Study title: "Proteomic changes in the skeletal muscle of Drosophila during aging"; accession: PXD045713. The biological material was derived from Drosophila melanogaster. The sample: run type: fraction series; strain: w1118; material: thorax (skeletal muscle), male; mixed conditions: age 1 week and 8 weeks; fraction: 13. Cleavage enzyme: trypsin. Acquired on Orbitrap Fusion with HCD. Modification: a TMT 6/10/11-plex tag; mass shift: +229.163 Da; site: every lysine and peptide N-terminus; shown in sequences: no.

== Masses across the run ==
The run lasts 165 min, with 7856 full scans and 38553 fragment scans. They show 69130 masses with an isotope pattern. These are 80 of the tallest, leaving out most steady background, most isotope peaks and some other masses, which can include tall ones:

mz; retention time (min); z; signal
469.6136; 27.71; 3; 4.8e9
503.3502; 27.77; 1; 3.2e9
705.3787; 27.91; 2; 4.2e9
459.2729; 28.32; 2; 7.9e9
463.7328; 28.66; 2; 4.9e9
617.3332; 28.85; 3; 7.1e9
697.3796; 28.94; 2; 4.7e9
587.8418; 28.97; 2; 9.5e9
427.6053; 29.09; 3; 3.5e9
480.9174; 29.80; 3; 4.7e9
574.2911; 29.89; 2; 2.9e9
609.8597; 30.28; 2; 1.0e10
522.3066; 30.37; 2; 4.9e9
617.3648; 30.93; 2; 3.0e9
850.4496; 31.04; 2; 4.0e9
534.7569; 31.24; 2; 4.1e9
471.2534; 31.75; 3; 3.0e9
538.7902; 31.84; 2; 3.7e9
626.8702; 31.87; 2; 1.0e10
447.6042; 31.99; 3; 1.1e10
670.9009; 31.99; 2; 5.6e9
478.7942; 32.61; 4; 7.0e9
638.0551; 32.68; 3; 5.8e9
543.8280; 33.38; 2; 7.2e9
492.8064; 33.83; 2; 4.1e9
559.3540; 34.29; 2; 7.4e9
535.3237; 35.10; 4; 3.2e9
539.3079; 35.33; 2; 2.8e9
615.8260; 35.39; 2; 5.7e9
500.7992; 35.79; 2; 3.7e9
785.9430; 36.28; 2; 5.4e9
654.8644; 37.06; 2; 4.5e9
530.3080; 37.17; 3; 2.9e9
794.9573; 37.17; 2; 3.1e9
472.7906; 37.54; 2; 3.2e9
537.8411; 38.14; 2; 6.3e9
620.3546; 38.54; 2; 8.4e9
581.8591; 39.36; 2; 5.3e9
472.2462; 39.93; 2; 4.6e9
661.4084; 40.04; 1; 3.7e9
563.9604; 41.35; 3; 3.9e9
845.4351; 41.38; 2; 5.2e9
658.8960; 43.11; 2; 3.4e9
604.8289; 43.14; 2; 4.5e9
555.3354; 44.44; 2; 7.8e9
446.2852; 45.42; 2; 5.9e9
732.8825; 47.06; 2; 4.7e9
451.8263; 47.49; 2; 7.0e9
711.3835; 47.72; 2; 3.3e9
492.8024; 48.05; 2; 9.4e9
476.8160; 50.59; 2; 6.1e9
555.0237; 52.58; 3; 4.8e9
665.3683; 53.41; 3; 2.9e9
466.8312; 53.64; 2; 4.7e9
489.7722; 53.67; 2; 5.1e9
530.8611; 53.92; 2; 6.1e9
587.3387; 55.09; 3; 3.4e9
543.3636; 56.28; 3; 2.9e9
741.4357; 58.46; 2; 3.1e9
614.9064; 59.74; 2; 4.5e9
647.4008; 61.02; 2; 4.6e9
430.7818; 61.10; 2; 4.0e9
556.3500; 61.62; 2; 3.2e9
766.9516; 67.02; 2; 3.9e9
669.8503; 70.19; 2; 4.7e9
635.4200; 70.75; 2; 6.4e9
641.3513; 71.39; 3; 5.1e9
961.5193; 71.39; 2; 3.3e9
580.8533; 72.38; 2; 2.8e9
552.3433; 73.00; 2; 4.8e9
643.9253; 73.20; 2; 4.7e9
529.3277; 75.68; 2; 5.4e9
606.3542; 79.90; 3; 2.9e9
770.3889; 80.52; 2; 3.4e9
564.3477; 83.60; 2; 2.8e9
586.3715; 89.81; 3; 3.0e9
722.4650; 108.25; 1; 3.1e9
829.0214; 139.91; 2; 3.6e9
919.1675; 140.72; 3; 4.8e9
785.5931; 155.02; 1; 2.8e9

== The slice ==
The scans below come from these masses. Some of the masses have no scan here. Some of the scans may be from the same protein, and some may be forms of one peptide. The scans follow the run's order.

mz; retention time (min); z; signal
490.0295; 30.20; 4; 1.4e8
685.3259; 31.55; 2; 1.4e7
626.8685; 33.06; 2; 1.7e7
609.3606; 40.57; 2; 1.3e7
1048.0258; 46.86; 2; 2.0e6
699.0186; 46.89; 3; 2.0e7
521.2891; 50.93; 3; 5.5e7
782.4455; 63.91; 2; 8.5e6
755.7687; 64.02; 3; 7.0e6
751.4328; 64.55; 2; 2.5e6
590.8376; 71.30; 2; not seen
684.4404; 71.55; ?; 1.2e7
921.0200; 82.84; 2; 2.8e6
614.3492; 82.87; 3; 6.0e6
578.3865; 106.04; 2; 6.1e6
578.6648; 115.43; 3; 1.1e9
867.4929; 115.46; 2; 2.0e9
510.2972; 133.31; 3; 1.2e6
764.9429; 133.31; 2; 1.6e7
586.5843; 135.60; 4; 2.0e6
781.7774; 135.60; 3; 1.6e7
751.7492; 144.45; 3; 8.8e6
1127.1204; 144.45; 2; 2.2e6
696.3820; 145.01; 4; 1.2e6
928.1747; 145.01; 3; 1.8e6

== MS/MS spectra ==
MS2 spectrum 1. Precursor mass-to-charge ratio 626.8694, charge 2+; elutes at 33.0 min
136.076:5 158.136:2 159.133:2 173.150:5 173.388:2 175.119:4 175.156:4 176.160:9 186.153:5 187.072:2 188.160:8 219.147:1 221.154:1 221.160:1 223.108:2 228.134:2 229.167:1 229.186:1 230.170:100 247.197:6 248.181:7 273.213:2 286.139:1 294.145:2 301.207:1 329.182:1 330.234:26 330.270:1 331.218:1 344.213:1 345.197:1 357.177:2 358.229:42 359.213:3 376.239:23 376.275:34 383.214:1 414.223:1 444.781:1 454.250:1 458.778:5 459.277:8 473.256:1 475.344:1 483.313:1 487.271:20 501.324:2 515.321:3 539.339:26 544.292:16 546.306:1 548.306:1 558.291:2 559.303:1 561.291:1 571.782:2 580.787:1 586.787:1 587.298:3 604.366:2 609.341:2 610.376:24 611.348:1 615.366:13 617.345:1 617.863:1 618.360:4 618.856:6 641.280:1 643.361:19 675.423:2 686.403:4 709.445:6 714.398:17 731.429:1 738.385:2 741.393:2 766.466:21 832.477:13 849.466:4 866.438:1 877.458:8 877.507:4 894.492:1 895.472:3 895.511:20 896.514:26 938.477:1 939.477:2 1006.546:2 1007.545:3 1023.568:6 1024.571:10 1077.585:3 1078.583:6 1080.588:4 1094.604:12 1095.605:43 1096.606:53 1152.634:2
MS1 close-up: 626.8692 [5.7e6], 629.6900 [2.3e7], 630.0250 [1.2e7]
Identified fragments:
376.275 y(1)
539.339 y(2)
610.376 y(3)
709.445 y(4)
766.466 y(5)
895.511 y(6)
358.229 b(1)
487.271 b(2)
544.292 b(3)
643.361 b(4)
714.398 b(5)
877.458 b(6)
330.234 a(1)
459.277 a(2)
615.366 a(4)
686.403 a(5)
849.466 a(6)
617.863 prec-H2O^2+
618.360 prec-NH3^2+
228.134 internal-GVA
286.139 internal-EGV
357.177 internal-EGVA
136.076 imm Y
230.170 intact tag
Best candidate: QEGVAYK
Confidence: very high, 99%

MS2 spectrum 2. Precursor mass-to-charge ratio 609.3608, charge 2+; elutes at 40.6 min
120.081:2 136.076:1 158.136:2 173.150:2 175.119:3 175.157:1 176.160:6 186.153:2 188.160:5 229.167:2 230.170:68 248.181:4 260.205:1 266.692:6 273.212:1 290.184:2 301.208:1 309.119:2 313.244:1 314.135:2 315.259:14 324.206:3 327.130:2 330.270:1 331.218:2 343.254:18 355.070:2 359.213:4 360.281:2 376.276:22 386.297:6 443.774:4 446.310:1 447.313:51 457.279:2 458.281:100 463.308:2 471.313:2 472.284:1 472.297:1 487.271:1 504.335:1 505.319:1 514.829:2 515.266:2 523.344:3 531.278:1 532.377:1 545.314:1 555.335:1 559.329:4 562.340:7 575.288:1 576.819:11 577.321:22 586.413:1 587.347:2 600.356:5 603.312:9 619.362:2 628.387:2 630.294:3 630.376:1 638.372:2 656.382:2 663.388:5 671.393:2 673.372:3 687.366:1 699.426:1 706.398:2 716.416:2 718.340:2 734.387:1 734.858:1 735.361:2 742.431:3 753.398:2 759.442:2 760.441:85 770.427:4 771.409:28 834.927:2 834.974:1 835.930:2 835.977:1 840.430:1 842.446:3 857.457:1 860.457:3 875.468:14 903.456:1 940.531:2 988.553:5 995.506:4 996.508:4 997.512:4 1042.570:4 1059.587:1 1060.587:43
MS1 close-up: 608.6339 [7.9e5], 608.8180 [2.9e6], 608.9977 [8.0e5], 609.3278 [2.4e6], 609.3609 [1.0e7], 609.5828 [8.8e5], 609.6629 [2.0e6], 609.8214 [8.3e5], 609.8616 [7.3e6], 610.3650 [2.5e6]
Identified fragments:
376.276 y(1)
447.313 y(2)
562.340 y(3)
663.388 y(4)
760.441 y(5)
875.468 y(6)
343.254 b(1)
458.281 b(2)
555.335 b(3)
656.382 b(4)
771.409 b(5)
842.446 b(6)
545.314 y(3)-NH3
742.431 y(5)-H2O
857.457 y(6)-H2O
638.372 b(4)-H2O
753.398 b(5)-H2O
315.259 a(1)
628.387 a(4)
600.356 prec-H2O^2+
314.135 internal-DPT
230.170 intact tag
Best candidate: LDPTDAK
Confidence: very high, 99%

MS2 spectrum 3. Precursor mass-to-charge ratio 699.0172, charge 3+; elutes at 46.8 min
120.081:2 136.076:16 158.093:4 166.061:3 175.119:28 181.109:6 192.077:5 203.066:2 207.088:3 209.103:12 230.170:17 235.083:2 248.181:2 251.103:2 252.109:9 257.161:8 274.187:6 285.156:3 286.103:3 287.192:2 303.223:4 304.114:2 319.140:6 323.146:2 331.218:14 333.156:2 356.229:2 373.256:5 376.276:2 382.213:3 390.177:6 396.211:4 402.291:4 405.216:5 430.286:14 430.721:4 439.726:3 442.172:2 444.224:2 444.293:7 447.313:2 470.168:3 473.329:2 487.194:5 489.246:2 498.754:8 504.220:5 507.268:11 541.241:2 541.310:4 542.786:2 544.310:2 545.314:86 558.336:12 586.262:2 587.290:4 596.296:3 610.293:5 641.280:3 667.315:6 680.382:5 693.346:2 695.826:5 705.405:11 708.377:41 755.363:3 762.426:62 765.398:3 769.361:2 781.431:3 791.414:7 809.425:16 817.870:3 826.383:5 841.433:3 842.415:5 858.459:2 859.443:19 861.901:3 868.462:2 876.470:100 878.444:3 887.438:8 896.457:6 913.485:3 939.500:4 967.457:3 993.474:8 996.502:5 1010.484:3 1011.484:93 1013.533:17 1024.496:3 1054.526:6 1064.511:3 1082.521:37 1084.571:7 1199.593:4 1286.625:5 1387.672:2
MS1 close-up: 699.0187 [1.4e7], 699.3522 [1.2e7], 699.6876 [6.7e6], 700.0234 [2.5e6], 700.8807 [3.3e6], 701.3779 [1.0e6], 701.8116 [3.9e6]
Identified fragments:
175.119 y(1)
274.187 y(2)
373.256 y(3)
444.293 y(4)
558.336 y(5)
705.405 y(6)
762.426 y(7)
876.470 y(8)
1013.533 y(9)
507.268 y(9)^2+
1084.571 y(10)
542.786 y(10)^2+
1199.593 y(11)
1286.625 y(12)
1387.672 y(13)
331.218 b(1)
430.286 b(2)
545.314 b(3)
708.377 b(4)
809.425 b(5)
896.457 b(6)
1011.484 b(7)
1082.521 b(8)
610.293 b(9)^2+
667.315 b(10)^2+
695.826 b(11)^2+
769.361 b(12)^2+
826.383 b(13)^2+
861.901 b(14)^2+
158.093 y(1)-NH3
257.161 y(2)-NH3
356.229 y(3)-NH3
541.310 y(5)-NH3
859.443 y(8)-NH3
996.502 y(9)-NH3
498.754 y(9)-NH3^2+
791.414 b(5)-H2O
878.444 b(6)-H2O
993.474 b(7)-H2O
1064.511 b(8)-H2O
817.870 b(13)-NH3^2+
303.223 a(1)
402.291 a(2)
680.382 a(4)
781.431 a(5)
868.462 a(6)
1054.526 a(8)
693.346 prec-NH3^3+
181.109 internal-AH-CO
203.066 internal-SD
209.103 internal-AH
252.109 internal-HN
285.156 internal-NAV
286.103 internal-TSD-H2O
304.114 internal-TSD
319.140 internal-NGF
323.146 internal-AHN
333.156 internal-FNA
390.177 internal-GFNA
120.081 imm F
136.076 imm Y
230.170 intact tag
Best candidate: TVDYTSDAHNGFNAVVR
Confidence: very high, 99%

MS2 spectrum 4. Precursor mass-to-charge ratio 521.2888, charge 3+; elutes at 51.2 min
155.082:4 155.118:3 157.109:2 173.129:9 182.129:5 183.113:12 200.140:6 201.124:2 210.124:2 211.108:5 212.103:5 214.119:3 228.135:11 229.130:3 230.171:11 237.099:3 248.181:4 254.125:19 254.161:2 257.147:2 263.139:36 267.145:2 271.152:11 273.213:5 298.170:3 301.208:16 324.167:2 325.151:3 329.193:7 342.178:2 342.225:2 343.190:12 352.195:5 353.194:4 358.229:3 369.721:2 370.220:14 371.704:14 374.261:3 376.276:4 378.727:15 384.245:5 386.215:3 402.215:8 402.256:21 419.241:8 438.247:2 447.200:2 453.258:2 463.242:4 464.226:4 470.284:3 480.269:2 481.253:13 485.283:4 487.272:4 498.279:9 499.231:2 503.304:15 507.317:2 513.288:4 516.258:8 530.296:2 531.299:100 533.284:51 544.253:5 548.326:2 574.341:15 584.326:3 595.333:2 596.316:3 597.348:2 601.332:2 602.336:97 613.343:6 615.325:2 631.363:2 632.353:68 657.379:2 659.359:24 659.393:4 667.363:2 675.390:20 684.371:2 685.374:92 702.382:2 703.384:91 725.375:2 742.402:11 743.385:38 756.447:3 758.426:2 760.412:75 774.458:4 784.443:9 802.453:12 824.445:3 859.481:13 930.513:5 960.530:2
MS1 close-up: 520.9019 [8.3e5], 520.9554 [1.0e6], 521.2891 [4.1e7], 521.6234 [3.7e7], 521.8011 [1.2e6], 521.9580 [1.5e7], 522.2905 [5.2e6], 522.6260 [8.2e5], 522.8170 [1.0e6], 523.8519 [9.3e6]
Identified fragments: no assignments
Best candidate: no confident match

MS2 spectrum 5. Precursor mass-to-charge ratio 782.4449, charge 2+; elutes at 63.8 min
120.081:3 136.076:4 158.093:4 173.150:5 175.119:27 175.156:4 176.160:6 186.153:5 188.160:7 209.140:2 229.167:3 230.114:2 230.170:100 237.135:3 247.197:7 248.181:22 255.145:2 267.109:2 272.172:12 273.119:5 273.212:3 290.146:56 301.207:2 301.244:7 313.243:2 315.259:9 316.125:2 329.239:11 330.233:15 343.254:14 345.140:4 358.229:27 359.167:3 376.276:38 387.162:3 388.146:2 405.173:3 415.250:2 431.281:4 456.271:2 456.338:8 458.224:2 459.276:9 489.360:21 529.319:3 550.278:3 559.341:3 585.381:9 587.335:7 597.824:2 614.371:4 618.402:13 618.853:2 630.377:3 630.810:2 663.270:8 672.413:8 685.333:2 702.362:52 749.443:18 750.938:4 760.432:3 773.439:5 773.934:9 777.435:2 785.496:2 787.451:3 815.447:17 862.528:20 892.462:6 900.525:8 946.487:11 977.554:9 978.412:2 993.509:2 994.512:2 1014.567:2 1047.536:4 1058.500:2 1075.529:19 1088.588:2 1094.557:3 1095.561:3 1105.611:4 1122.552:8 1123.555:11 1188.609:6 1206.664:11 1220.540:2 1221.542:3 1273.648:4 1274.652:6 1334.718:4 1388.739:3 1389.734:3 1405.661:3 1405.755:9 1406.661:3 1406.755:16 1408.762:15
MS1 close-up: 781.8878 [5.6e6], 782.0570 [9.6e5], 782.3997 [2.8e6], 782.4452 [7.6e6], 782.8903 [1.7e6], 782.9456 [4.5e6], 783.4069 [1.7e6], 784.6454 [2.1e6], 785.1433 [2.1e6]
Identified fragments:
376.276 y(1)
489.360 y(2)
618.402 y(3)
749.443 y(4)
862.528 y(5)
977.554 y(6)
1105.611 y(7)
1206.664 y(8)
358.229 b(1)
459.276 b(2)
587.335 b(3)
702.362 b(4)
815.447 b(5)
946.487 b(6)
1075.529 b(7)
1188.609 b(8)
1088.588 y(7)-NH3
685.333 b(4)-NH3
1058.500 b(7)-NH3
330.233 a(1)
431.281 a(2)
559.341 a(3)
787.451 a(5)
1047.536 a(7)
773.439 prec-H2O^2+
773.934 prec-NH3^2+
345.140 internal-TQD
458.224 internal-TQDI
230.170 intact tag
Best candidate: QTQDIMELK
Confidence: very high, 99%

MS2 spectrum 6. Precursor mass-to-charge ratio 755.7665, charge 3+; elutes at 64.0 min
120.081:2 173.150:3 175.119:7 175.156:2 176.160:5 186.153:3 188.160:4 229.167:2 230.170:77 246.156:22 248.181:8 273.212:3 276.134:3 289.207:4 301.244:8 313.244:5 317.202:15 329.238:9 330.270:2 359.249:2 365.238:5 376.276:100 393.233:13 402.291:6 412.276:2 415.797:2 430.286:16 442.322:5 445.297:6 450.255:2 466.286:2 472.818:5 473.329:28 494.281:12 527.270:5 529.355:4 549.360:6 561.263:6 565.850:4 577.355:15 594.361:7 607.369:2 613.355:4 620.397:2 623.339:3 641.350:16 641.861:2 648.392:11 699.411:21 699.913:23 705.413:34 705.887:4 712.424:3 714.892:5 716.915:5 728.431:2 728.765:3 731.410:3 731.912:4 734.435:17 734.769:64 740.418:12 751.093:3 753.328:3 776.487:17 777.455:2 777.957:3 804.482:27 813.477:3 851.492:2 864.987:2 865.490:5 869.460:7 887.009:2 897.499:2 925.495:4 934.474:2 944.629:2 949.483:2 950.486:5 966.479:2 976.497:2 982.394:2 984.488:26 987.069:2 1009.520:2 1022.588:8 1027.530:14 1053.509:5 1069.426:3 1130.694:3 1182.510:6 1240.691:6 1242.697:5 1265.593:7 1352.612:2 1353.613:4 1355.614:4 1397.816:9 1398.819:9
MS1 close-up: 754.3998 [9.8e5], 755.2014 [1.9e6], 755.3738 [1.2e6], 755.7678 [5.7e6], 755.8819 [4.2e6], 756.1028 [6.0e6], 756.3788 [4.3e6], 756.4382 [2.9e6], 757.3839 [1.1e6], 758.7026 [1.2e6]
Identified fragments:
376.276 y(1)
473.329 y(2)
415.797 y(3)^2+
944.629 y(4)
472.818 y(4)^2+
1130.694 y(6)
565.850 y(6)^2+
731.410 y(9)^2+
317.202 b(1)
430.286 b(2)
577.355 b(3)
648.392 b(4)
705.413 b(5)
804.482 b(6)
359.249 y(1)-NH3
1397.816 y(9)-CH4SO
699.411 y(9)-CH4SO^2+
412.276 b(2)-H2O
289.207 a(1)
402.291 a(2)
549.360 a(3)
620.397 a(4)
776.487 a(6)
734.435 prec-CH4SO^3+
276.134 internal-FAG
120.081 imm F
230.170 intact tag
699.913 y(9)-CH4SO^2+ iso1
731.912 y(9)^2+ iso1
1398.819 y(9)-CH4SO iso1
Best candidate: SLFAGVPSM[Oxidation]GENKPK
Confidence: very high, 99%

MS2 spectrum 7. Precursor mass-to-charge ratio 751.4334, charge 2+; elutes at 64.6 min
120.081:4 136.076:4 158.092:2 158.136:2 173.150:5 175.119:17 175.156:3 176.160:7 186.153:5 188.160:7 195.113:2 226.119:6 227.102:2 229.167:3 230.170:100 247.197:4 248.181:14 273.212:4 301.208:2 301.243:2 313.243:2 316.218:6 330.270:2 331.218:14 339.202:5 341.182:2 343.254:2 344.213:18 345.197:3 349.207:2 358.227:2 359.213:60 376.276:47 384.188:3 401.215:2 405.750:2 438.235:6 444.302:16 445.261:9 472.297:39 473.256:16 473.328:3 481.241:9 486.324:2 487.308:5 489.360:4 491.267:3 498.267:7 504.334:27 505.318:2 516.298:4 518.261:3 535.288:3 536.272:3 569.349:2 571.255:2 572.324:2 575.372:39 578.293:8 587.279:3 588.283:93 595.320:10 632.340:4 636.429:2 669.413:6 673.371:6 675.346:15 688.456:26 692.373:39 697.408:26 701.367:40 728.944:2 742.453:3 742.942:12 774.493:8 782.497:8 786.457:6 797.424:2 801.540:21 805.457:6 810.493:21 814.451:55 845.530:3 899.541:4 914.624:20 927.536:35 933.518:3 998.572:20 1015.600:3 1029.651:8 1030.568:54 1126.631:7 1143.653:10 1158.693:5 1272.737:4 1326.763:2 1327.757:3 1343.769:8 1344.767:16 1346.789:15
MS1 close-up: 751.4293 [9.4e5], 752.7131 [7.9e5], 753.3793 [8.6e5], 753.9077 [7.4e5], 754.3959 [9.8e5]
Identified fragments:
175.119 y(1)
401.215 y(3)
498.267 y(4)
595.320 y(5)
692.373 y(6)
805.457 y(7)
933.518 y(8)
1030.568 y(9)
1143.653 y(10)
572.324 y(10)^2+
359.213 b(1)
472.297 b(2)
569.349 b(3)
697.408 b(4)
810.493 b(5)
1327.757 b(10)
158.092 y(1)-NH3
384.188 y(3)-NH3
481.241 y(4)-NH3
578.293 y(5)-NH3
675.346 y(6)-NH3
1126.631 y(10)-NH3
331.218 a(1)
444.302 a(2)
669.413 a(4)
782.497 a(5)
339.202 internal-IPQ
518.261 internal-PPPPE
230.170 intact tag
Best candidate: EIPQLPPPPER
Confidence: very high, 99%
Likely co-fragmented peptide: NEDILLAQK (2+), giving y(1) 376.276, b(2) 473.256, y(2) 504.334, y(3) 575.372, b(3) 588.283, y(4) 688.456, b(4) 701.367, y(5) 801.540, b(5) 814.451, y(6) 914.624, b(6) 927.536, b(7) 998.572, y(7) 1029.651, y(8) 1158.693

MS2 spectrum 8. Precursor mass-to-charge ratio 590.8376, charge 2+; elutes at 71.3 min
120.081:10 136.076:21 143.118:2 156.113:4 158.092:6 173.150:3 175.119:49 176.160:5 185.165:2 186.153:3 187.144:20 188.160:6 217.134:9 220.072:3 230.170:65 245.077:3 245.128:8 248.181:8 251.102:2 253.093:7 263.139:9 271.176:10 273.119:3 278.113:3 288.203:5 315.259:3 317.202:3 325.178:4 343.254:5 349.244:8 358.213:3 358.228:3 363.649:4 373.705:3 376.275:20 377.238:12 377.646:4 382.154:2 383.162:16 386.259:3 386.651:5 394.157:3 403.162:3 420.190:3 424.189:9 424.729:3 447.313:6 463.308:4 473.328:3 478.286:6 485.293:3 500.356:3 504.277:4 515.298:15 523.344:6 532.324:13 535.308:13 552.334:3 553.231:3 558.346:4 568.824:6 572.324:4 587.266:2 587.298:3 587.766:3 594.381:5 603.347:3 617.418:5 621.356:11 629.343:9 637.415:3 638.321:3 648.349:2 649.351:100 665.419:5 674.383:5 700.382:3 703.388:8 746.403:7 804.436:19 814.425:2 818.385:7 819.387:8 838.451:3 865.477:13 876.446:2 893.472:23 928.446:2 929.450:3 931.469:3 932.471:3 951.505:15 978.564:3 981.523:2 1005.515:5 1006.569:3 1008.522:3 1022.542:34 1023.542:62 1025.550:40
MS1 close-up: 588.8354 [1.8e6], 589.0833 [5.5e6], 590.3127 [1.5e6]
Identified fragments:
175.119 y(1)
288.203 y(2)
532.324 y(4)
703.388 y(6)
804.436 y(7)
377.238 b(1)
478.286 b(2)
535.308 b(3)
649.351 b(4)
746.403 b(5)
893.472 b(6)
158.092 y(1)-NH3
271.176 y(2)-NH3
515.298 y(4)-NH3
629.343 y(5)-NH3
876.446 b(6)-NH3
349.244 a(1)
621.356 a(4)
865.477 a(6)
273.119 internal-TGN
358.213 internal-PFI
120.081 imm F
230.170 intact tag
Best candidate: FTGNPFIR
Confidence: very high, 99%

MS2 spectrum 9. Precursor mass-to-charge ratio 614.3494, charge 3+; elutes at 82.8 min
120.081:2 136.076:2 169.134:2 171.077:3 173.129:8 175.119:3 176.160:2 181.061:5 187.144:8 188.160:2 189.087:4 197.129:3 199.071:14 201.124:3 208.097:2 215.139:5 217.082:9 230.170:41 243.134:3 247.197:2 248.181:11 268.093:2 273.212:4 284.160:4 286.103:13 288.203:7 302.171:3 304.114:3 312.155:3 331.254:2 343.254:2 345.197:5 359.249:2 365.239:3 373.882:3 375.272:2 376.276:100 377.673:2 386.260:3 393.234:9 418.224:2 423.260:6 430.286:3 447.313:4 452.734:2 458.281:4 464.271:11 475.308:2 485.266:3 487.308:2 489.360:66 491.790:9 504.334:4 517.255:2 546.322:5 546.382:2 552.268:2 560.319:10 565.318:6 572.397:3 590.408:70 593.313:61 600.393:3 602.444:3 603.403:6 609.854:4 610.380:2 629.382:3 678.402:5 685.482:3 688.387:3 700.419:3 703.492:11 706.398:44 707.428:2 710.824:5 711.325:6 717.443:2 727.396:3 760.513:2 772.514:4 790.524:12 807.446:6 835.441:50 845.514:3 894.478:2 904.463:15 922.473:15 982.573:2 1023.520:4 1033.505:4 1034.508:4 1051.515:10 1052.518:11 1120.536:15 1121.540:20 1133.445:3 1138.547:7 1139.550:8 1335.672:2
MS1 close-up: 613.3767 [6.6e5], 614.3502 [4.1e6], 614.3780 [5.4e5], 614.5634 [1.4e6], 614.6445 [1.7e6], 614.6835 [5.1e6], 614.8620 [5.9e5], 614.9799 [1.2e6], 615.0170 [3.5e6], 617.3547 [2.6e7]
Identified fragments:
376.276 y(1)
489.360 y(2)
590.408 y(3)
703.492 y(4)
790.524 y(5)
393.234 b(1)
464.271 b(2)
593.313 b(3)
706.398 b(4)
835.441 b(5)
922.473 b(6)
1051.515 b(7)
1138.547 b(8)
359.249 y(1)-NH3
572.397 y(3)-H2O
685.482 y(4)-H2O
772.514 y(5)-H2O
688.387 b(4)-H2O
904.463 b(6)-H2O
1033.505 b(7)-H2O
1120.536 b(8)-H2O
365.239 a(1)
565.318 a(3)
678.402 a(4)
807.446 a(5)
894.478 a(6)
1023.520 a(7)
173.129 internal-SL-CO
187.144 internal-LT-CO
189.087 internal-ES-CO
197.129 internal-LT-H2O
199.071 internal-ES-H2O
201.124 internal-SL
215.139 internal-LT
217.082 internal-ES
243.134 internal-EL
284.160 internal-SLT-H2O
286.103 internal-SES-H2O
302.171 internal-SLT
304.114 internal-SES
136.076 imm Y
230.170 intact tag
1034.508 b(7)-H2O iso1
1052.518 b(7) iso1
1121.540 b(8)-H2O iso1
1139.550 b(8) iso1
Best candidate: YAELESESLTLK
Confidence: very high, 99%

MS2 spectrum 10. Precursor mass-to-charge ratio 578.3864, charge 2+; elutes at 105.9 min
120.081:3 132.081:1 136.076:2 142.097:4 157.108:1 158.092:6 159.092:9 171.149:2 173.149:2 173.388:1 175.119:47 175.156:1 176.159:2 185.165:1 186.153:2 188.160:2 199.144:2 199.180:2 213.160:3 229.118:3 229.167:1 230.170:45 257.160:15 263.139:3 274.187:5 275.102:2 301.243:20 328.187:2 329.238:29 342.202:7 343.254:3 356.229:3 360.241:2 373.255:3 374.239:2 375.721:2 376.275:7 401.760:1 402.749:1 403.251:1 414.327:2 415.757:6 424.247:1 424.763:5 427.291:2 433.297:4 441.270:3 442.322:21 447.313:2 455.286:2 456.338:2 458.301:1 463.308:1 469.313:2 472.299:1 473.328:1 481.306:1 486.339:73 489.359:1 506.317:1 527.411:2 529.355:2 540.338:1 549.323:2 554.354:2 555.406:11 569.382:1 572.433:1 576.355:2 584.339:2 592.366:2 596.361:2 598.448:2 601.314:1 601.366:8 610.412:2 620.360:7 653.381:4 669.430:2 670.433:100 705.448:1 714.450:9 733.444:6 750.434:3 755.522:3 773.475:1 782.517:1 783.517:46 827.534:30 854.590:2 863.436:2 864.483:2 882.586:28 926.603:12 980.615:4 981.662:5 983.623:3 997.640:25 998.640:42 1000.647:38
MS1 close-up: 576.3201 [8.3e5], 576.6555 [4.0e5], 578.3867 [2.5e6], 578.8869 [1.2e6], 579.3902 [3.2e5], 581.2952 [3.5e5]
Identified fragments:
175.119 y(1)
274.187 y(2)
373.255 y(3)
486.339 y(4)
601.366 y(5)
714.450 y(6)
827.534 y(7)
329.238 b(1)
442.322 b(2)
555.406 b(3)
670.433 b(4)
783.517 b(5)
882.586 b(6)
981.662 b(7)
157.108 y(1)-H2O
158.092 y(1)-NH3
257.160 y(2)-NH3
356.229 y(3)-NH3
469.313 y(4)-NH3
584.339 y(5)-NH3
301.243 a(1)
414.327 a(2)
527.411 a(3)
755.522 a(5)
854.590 a(6)
569.382 prec-H2O^2+
171.149 internal-VV-CO
185.165 internal-IV-CO
199.144 internal-VV
213.160 internal-IV
229.118 internal-ID
328.187 internal-DIV
342.202 internal-LID
441.270 internal-IDIV
455.286 internal-LIDI
230.170 intact tag
Best candidate: VLIDIVVR
Confidence: very high, 99%

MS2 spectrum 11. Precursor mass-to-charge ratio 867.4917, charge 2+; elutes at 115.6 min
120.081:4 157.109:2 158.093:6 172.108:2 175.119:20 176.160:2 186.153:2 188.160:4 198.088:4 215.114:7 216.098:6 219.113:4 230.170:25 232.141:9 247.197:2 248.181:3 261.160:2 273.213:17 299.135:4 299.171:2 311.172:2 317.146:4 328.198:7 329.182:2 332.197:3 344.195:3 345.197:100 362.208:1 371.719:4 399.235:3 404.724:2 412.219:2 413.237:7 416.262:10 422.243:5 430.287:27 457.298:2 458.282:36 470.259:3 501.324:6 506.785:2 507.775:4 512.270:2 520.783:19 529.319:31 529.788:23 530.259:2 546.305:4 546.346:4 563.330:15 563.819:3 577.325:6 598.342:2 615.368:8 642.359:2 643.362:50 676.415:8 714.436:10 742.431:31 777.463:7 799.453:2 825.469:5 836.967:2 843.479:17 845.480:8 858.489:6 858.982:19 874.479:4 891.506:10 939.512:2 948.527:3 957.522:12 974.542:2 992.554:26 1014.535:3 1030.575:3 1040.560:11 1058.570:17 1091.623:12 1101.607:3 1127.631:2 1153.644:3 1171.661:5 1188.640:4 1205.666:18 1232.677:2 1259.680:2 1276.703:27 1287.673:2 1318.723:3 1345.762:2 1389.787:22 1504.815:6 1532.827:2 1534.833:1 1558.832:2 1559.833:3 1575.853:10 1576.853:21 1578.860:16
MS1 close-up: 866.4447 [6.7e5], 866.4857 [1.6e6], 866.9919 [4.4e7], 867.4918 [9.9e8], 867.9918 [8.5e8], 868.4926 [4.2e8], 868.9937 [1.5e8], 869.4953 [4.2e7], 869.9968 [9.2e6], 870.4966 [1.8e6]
Identified fragments:
175.119 y(1)
232.141 y(2)
416.262 y(4)
563.330 y(5)
676.415 y(6)
777.463 y(7)
891.506 y(8)
992.554 y(9)
1091.623 y(10)
1205.666 y(11)
1276.703 y(12)
1389.787 y(13)
345.197 b(1)
458.282 b(2)
529.319 b(3)
643.362 b(4)
742.431 b(5)
843.479 b(6)
957.522 b(7)
1058.570 b(8)
1171.661 b(9)
1318.723 b(10)
157.109 y(1)-H2O
158.093 y(1)-NH3
215.114 y(2)-NH3
328.198 y(3)-NH3
399.235 y(4)-NH3
874.479 y(8)-NH3
974.542 y(9)-H2O
1188.640 y(11)-NH3
1259.680 y(12)-NH3
825.469 b(6)-H2O
939.512 b(7)-H2O
1040.560 b(8)-H2O
1153.644 b(9)-H2O
430.287 a(2)
501.324 a(3)
615.368 a(4)
714.436 a(5)
1030.575 a(8)
858.489 prec-H2O^2+
858.982 prec-NH3^2+
198.088 internal-TN-H2O
216.098 internal-TN
219.113 internal-FA
261.160 internal-IF
299.135 internal-TNT-H2O
299.171 internal-IAN
311.172 internal-NTI-H2O
317.146 internal-TNT
329.182 internal-NTI
332.197 internal-IFA
344.195 internal-TIF-H2O
362.208 internal-TIF
120.081 imm F
230.170 intact tag
Best candidate: DIANVTNTIFALGR
Confidence: very high, 99%

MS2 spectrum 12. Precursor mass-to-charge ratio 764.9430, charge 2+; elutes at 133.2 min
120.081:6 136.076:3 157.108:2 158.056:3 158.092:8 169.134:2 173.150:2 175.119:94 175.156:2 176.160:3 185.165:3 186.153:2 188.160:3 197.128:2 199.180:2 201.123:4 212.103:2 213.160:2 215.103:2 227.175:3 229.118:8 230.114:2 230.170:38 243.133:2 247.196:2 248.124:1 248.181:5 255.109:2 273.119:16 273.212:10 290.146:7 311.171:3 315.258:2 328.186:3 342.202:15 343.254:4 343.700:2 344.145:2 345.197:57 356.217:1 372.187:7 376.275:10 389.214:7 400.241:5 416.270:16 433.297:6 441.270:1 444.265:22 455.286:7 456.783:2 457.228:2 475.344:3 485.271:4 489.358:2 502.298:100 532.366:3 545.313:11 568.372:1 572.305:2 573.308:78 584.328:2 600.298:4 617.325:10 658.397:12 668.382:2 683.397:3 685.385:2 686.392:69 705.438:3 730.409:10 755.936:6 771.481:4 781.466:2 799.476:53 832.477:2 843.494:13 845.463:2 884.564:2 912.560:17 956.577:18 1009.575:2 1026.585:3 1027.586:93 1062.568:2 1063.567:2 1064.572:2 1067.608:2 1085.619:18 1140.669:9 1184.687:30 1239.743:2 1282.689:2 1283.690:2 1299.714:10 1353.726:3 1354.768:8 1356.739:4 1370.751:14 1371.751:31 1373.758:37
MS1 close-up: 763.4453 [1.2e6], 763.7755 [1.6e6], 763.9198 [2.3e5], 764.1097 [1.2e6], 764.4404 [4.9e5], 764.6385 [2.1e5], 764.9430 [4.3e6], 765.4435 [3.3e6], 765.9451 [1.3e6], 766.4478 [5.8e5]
Identified fragments:
175.119 y(1)
290.146 y(2)
389.214 y(3)
502.298 y(4)
617.325 y(5)
730.409 y(6)
843.494 y(7)
956.577 y(8)
1085.619 y(9)
1184.687 y(10)
345.197 b(1)
444.265 b(2)
573.308 b(3)
686.392 b(4)
799.476 b(5)
912.560 b(6)
1027.586 b(7)
1140.669 b(8)
1239.743 b(9)
1354.768 b(10)
157.108 y(1)-H2O
158.092 y(1)-NH3
273.119 y(2)-NH3
372.187 y(3)-NH3
485.271 y(4)-NH3
600.298 y(5)-NH3
1067.608 y(9)-H2O
584.328 y(10)-NH3^2+
668.382 b(4)-H2O
781.466 b(5)-H2O
1009.575 b(7)-H2O
416.270 a(2)
545.313 a(3)
658.397 a(4)
771.481 a(5)
884.564 a(6)
755.936 prec-H2O^2+
185.165 internal-IV-CO
199.180 internal-IL-CO
201.123 internal-VE-CO
213.160 internal-IV
215.103 internal-VD
227.175 internal-IL
229.118 internal-VE
243.133 internal-EI
328.186 internal-DIV
342.202 internal-VEI
356.217 internal-EIL
441.270 internal-LDIV
455.286 internal-VEIL
230.170 intact tag
Best candidate: DVEILLDIVDR
Confidence: very high, 99%

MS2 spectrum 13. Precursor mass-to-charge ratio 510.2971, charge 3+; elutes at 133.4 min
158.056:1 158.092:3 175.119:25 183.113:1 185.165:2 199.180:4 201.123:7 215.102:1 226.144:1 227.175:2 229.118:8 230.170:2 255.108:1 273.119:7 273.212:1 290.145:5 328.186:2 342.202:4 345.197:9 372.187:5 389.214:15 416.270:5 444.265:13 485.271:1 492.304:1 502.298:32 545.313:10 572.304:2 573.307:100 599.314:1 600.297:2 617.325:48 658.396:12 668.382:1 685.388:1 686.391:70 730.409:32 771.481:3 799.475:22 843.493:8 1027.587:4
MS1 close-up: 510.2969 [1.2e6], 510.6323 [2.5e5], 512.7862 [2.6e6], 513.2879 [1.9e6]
Same neutral mass as scan 12, at another charge and at about the same time. The peaks in common include scan 12's b(7), y(1), y(2), y(3), y(4), y(5), y(6) and y(7).
Identified fragments:
175.119 y(1)
290.145 y(2)
389.214 y(3)
502.298 y(4)
617.325 y(5)
730.409 y(6)
843.493 y(7)
345.197 b(1)
444.265 b(2)
573.307 b(3)
686.391 b(4)
799.475 b(5)
1027.587 b(7)
158.092 y(1)-NH3
273.119 y(2)-NH3
372.187 y(3)-NH3
485.271 y(4)-NH3
599.314 y(5)-H2O
600.297 y(5)-NH3
668.382 b(4)-H2O
416.270 a(2)
545.313 a(3)
658.396 a(4)
771.481 a(5)
199.180 internal-IL-CO
201.123 internal-VE-CO
215.102 internal-VD
227.175 internal-IL
229.118 internal-VE
328.186 internal-DIV
342.202 internal-VEI
230.170 intact tag
Best candidate: DVEILLDIVDR
Confidence: very high, 99%

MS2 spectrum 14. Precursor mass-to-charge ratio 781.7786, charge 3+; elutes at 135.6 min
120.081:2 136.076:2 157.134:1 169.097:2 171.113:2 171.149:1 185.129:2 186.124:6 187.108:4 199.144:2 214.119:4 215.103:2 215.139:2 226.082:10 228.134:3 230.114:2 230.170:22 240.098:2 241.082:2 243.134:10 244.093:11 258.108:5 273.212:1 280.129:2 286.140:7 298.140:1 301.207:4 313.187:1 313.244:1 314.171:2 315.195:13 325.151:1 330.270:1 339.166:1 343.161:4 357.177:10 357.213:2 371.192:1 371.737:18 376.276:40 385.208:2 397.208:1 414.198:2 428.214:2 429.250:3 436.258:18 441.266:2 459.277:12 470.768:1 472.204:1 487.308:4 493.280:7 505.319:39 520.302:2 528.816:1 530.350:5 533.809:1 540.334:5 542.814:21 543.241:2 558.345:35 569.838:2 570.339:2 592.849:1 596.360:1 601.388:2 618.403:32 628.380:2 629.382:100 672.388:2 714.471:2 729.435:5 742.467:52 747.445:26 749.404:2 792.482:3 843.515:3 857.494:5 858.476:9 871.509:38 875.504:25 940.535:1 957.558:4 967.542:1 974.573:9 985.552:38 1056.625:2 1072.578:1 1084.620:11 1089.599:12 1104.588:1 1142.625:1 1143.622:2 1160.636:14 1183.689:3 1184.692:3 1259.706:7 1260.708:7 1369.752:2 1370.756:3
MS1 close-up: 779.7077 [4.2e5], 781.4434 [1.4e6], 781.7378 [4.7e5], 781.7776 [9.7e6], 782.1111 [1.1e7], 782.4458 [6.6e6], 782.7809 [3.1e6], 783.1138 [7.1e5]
Identified fragments:
376.276 y(1)
505.319 y(2)
618.403 y(3)
747.445 y(4)
875.504 y(5)
974.573 y(6)
1089.599 y(7)
1160.636 y(8)
1259.706 y(9)
301.207 b(1)
459.277 b(3)
558.345 b(4)
629.382 b(5)
742.467 b(6)
871.509 b(7)
985.552 b(8)
1084.620 b(9)
1183.689 b(10)
1369.752 b(12)
487.308 y(2)-H2O
729.435 y(4)-H2O
857.494 y(5)-H2O
858.476 y(5)-NH3
429.250 y(5)-H2O^2+
1072.578 y(7)-NH3
1142.625 y(8)-H2O
441.266 b(3)-H2O
540.334 b(4)-H2O
967.542 b(8)-H2O
273.212 a(1)
530.350 a(4)
601.388 a(5)
714.471 a(6)
843.515 a(7)
957.558 a(8)
1056.625 a(9)
157.134 internal-AL-CO
169.097 internal-SV-H2O
171.113 internal-VA
171.149 internal-VV-CO
185.129 internal-AL
186.124 internal-NV-CO
187.108 internal-SV
199.144 internal-VV
214.119 internal-NV
215.103 internal-DV
215.139 internal-LE-CO
226.082 internal-EN-H2O
228.134 internal-VQ
230.114 internal-QE-CO
240.098 internal-QE-H2O
243.134 internal-LE
244.093 internal-EN
258.108 internal-QE
286.140 internal-VAD
313.187 internal-NVV
314.171 internal-ALE
325.151 internal-ENV-H2O
339.166 internal-LEN-H2O
343.161 internal-ENV
357.177 internal-LEN
371.192 internal-QEL
385.208 internal-VVAD
414.198 internal-ADVQ
428.214 internal-ALEN
472.204 internal-DVQE
230.170 intact tag
1143.622 y(8)-H2O iso1
1184.692 b(10) iso1
1260.708 y(9) iso1
1370.756 b(12) iso1
Best candidate: AASVALENVVADVQELEK
Confidence: very high, 99%

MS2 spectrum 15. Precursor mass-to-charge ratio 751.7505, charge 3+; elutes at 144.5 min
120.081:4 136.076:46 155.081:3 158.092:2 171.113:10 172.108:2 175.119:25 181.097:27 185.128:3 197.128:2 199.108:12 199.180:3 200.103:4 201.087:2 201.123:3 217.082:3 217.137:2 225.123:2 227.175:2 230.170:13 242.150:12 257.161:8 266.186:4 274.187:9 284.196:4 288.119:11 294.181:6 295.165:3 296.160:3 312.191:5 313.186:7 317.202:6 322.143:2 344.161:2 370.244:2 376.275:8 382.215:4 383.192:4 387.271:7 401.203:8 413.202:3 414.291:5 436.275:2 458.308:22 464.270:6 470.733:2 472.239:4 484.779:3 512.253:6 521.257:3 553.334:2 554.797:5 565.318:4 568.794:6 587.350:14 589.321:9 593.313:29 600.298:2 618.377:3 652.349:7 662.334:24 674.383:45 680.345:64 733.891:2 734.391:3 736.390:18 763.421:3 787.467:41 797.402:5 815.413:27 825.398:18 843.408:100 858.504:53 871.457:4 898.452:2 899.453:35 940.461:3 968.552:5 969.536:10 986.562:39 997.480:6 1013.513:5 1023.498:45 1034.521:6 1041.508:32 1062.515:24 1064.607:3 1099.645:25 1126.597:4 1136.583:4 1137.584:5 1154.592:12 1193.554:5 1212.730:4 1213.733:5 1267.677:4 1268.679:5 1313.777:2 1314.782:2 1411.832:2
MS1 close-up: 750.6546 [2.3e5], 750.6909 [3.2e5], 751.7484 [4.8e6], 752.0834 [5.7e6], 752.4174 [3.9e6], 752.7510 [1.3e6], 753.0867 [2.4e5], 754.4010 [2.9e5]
Identified fragments:
175.119 y(1)
274.187 y(2)
387.271 y(3)
458.308 y(4)
587.350 y(5)
294.181 y(5)^2+
674.383 y(6)
787.467 y(7)
858.504 y(8)
986.562 y(9)
1099.645 y(10)
1212.730 y(11)
1313.777 y(12)
317.202 b(1)
464.270 b(2)
593.313 b(3)
680.345 b(4)
843.408 b(5)
940.461 b(6)
1041.508 b(7)
1154.592 b(8)
1267.677 b(9)
158.092 y(1)-NH3
257.161 y(2)-NH3
370.244 y(3)-NH3
968.552 y(9)-H2O
969.536 y(9)-NH3
484.779 y(9)-H2O^2+
662.334 b(4)-H2O
825.398 b(5)-H2O
1023.498 b(7)-H2O
1136.583 b(8)-H2O
436.275 a(2)
565.318 a(3)
652.349 a(4)
815.413 a(5)
1013.513 a(7)
1126.597 a(8)
171.113 internal-PT-CO
172.108 internal-QA-CO
181.097 internal-PT-H2O
185.128 internal-AL
199.108 internal-PT
199.180 internal-IL-CO
200.103 internal-QA
201.087 internal-EA
201.123 internal-LS
217.082 internal-ES
227.175 internal-IL
242.150 internal-LQ
284.196 internal-AIV
288.119 internal-SEA
312.191 internal-PTI
313.186 internal-LQA
401.203 internal-ALSE
553.334 internal-PTILQ
120.081 imm F
136.076 imm Y
230.170 intact tag
1137.584 b(8)-H2O iso1
1213.733 y(11) iso1
1268.679 b(9) iso1
1314.782 y(12) iso1
Best candidate: SFESYPTILQALSEAIVR
Confidence: very high, 99%

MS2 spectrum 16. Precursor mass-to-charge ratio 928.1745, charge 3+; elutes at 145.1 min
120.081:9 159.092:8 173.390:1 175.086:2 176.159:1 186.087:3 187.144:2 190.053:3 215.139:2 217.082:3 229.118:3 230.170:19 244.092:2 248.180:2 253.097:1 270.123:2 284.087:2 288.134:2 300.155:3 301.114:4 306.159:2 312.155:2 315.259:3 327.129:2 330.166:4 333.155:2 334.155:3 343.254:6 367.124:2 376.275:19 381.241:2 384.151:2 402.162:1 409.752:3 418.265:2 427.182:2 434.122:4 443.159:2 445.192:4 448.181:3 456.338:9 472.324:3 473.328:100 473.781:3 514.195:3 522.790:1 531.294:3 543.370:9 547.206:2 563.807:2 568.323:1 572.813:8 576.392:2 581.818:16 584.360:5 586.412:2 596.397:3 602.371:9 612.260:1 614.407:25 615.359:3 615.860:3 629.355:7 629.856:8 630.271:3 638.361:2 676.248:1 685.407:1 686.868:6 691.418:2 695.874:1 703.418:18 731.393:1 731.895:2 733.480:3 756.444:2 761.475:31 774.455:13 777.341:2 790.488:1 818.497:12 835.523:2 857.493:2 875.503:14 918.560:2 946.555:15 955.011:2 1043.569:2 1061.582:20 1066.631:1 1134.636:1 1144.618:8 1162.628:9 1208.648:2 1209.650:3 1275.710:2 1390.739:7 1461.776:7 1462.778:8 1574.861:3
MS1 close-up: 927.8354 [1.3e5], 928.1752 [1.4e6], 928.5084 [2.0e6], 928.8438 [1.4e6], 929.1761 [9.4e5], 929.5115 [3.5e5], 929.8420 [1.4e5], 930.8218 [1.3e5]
Identified fragments:
376.275 y(1)
473.328 y(2)
602.371 y(3)
703.418 y(4)
774.455 y(5)
875.503 y(6)
531.294 y(7)^2+
1208.648 y(8)
343.254 b(1)
456.338 b(2)
543.370 b(3)
614.407 b(4)
761.475 b(5)
818.497 b(6)
946.555 b(7)
1061.582 b(8)
1162.628 b(9)
1275.710 b(10)
1390.739 b(11)
1461.776 b(12)
1574.861 b(13)
584.360 y(3)-H2O
685.407 y(4)-H2O
756.444 y(5)-H2O
857.493 y(6)-H2O
596.397 b(4)-H2O
1043.569 b(8)-H2O
1144.618 b(9)-H2O
315.259 a(1)
586.412 a(4)
733.480 a(5)
918.560 a(7)
1134.636 a(9)
186.087 internal-GQ
187.144 internal-TI-CO
215.139 internal-TI
217.082 internal-DT
229.118 internal-ID
244.092 internal-QD
270.123 internal-WT-H2O
288.134 internal-WT
300.155 internal-IDA
301.114 internal-GQD
306.159 internal-FW-CO
312.155 internal-DTI-H2O
330.166 internal-DTI
333.155 internal-FGQ
334.155 internal-FW
402.162 internal-GQDT
445.192 internal-DTID
448.181 internal-FGQD
120.081 imm F
159.092 imm W
230.170 intact tag
1209.650 y(8) iso1
1462.778 b(12) iso1
Best candidate: LLSAFGQDTIDALFWTATEPK
Confidence: very high, 99%

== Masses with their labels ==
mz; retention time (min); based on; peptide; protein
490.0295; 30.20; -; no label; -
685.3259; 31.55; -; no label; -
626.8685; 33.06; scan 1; QEGVAYK; Dld
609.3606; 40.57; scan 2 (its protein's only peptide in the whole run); LDPTDAK; IP07868p (Q4V5V9) (rests on one peptide)
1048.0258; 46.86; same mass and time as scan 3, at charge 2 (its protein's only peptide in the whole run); TVDYTSDAHNGFNAVVR; Cpr30F-RA (rests on one peptide)
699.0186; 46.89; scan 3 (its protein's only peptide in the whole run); TVDYTSDAHNGFNAVVR; Cpr30F-RA (rests on one peptide)
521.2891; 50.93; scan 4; no label; -
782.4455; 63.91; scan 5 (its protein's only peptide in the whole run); QTQDIMELK; Mgtor (rests on one peptide)
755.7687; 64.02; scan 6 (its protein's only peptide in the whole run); SLFAGVPSM[Oxidation]GENKPK; Surf4 (rests on one peptide)
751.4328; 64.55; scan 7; EIPQLPPPPER; dpy
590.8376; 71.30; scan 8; FTGNPFIR; dpy
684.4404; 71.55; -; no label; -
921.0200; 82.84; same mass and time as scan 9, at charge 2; YAELESESLTLK; Frl
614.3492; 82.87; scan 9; YAELESESLTLK; Frl
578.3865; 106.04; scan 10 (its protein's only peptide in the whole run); VLIDIVVR; LD35927p (Q9W3K6) (rests on one peptide)
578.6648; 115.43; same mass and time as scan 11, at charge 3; DIANVTNTIFALGR; Mp20
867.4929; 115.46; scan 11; DIANVTNTIFALGR; Mp20
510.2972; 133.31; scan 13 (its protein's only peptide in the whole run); DVEILLDIVDR; FI19420p1 (Q9VZ00) (rests on one peptide)
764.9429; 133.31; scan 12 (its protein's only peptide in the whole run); DVEILLDIVDR; FI19420p1 (Q9VZ00) (rests on one peptide)
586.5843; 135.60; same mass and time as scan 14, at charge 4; AASVALENVVADVQELEK; Frl
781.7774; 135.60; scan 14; AASVALENVVADVQELEK; Frl
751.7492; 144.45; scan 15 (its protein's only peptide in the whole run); SFESYPTILQALSEAIVR; FI03275p (B5RIL6) (rests on one peptide)
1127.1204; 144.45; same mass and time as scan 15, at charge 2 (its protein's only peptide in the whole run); SFESYPTILQALSEAIVR; FI03275p (B5RIL6) (rests on one peptide)
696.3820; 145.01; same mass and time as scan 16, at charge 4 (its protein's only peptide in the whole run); LLSAFGQDTIDALFWTATEPK; CG7218 (rests on one peptide)
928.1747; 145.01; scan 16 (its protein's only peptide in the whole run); LLSAFGQDTIDALFWTATEPK; CG7218 (rests on one peptide)

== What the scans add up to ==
- Scans 7 and 8: 2 peptides of Dumpy, isoform Q (dpy, M9PB30). These scans cover residues 10968-10978 and 13301-13308 of its 22949 residues.
- Scans 9 and 14: 2 peptides of Formin-like protein (Frl, Q9VUC6). These scans cover residues 513-524 and 969-986 of its 1183 residues.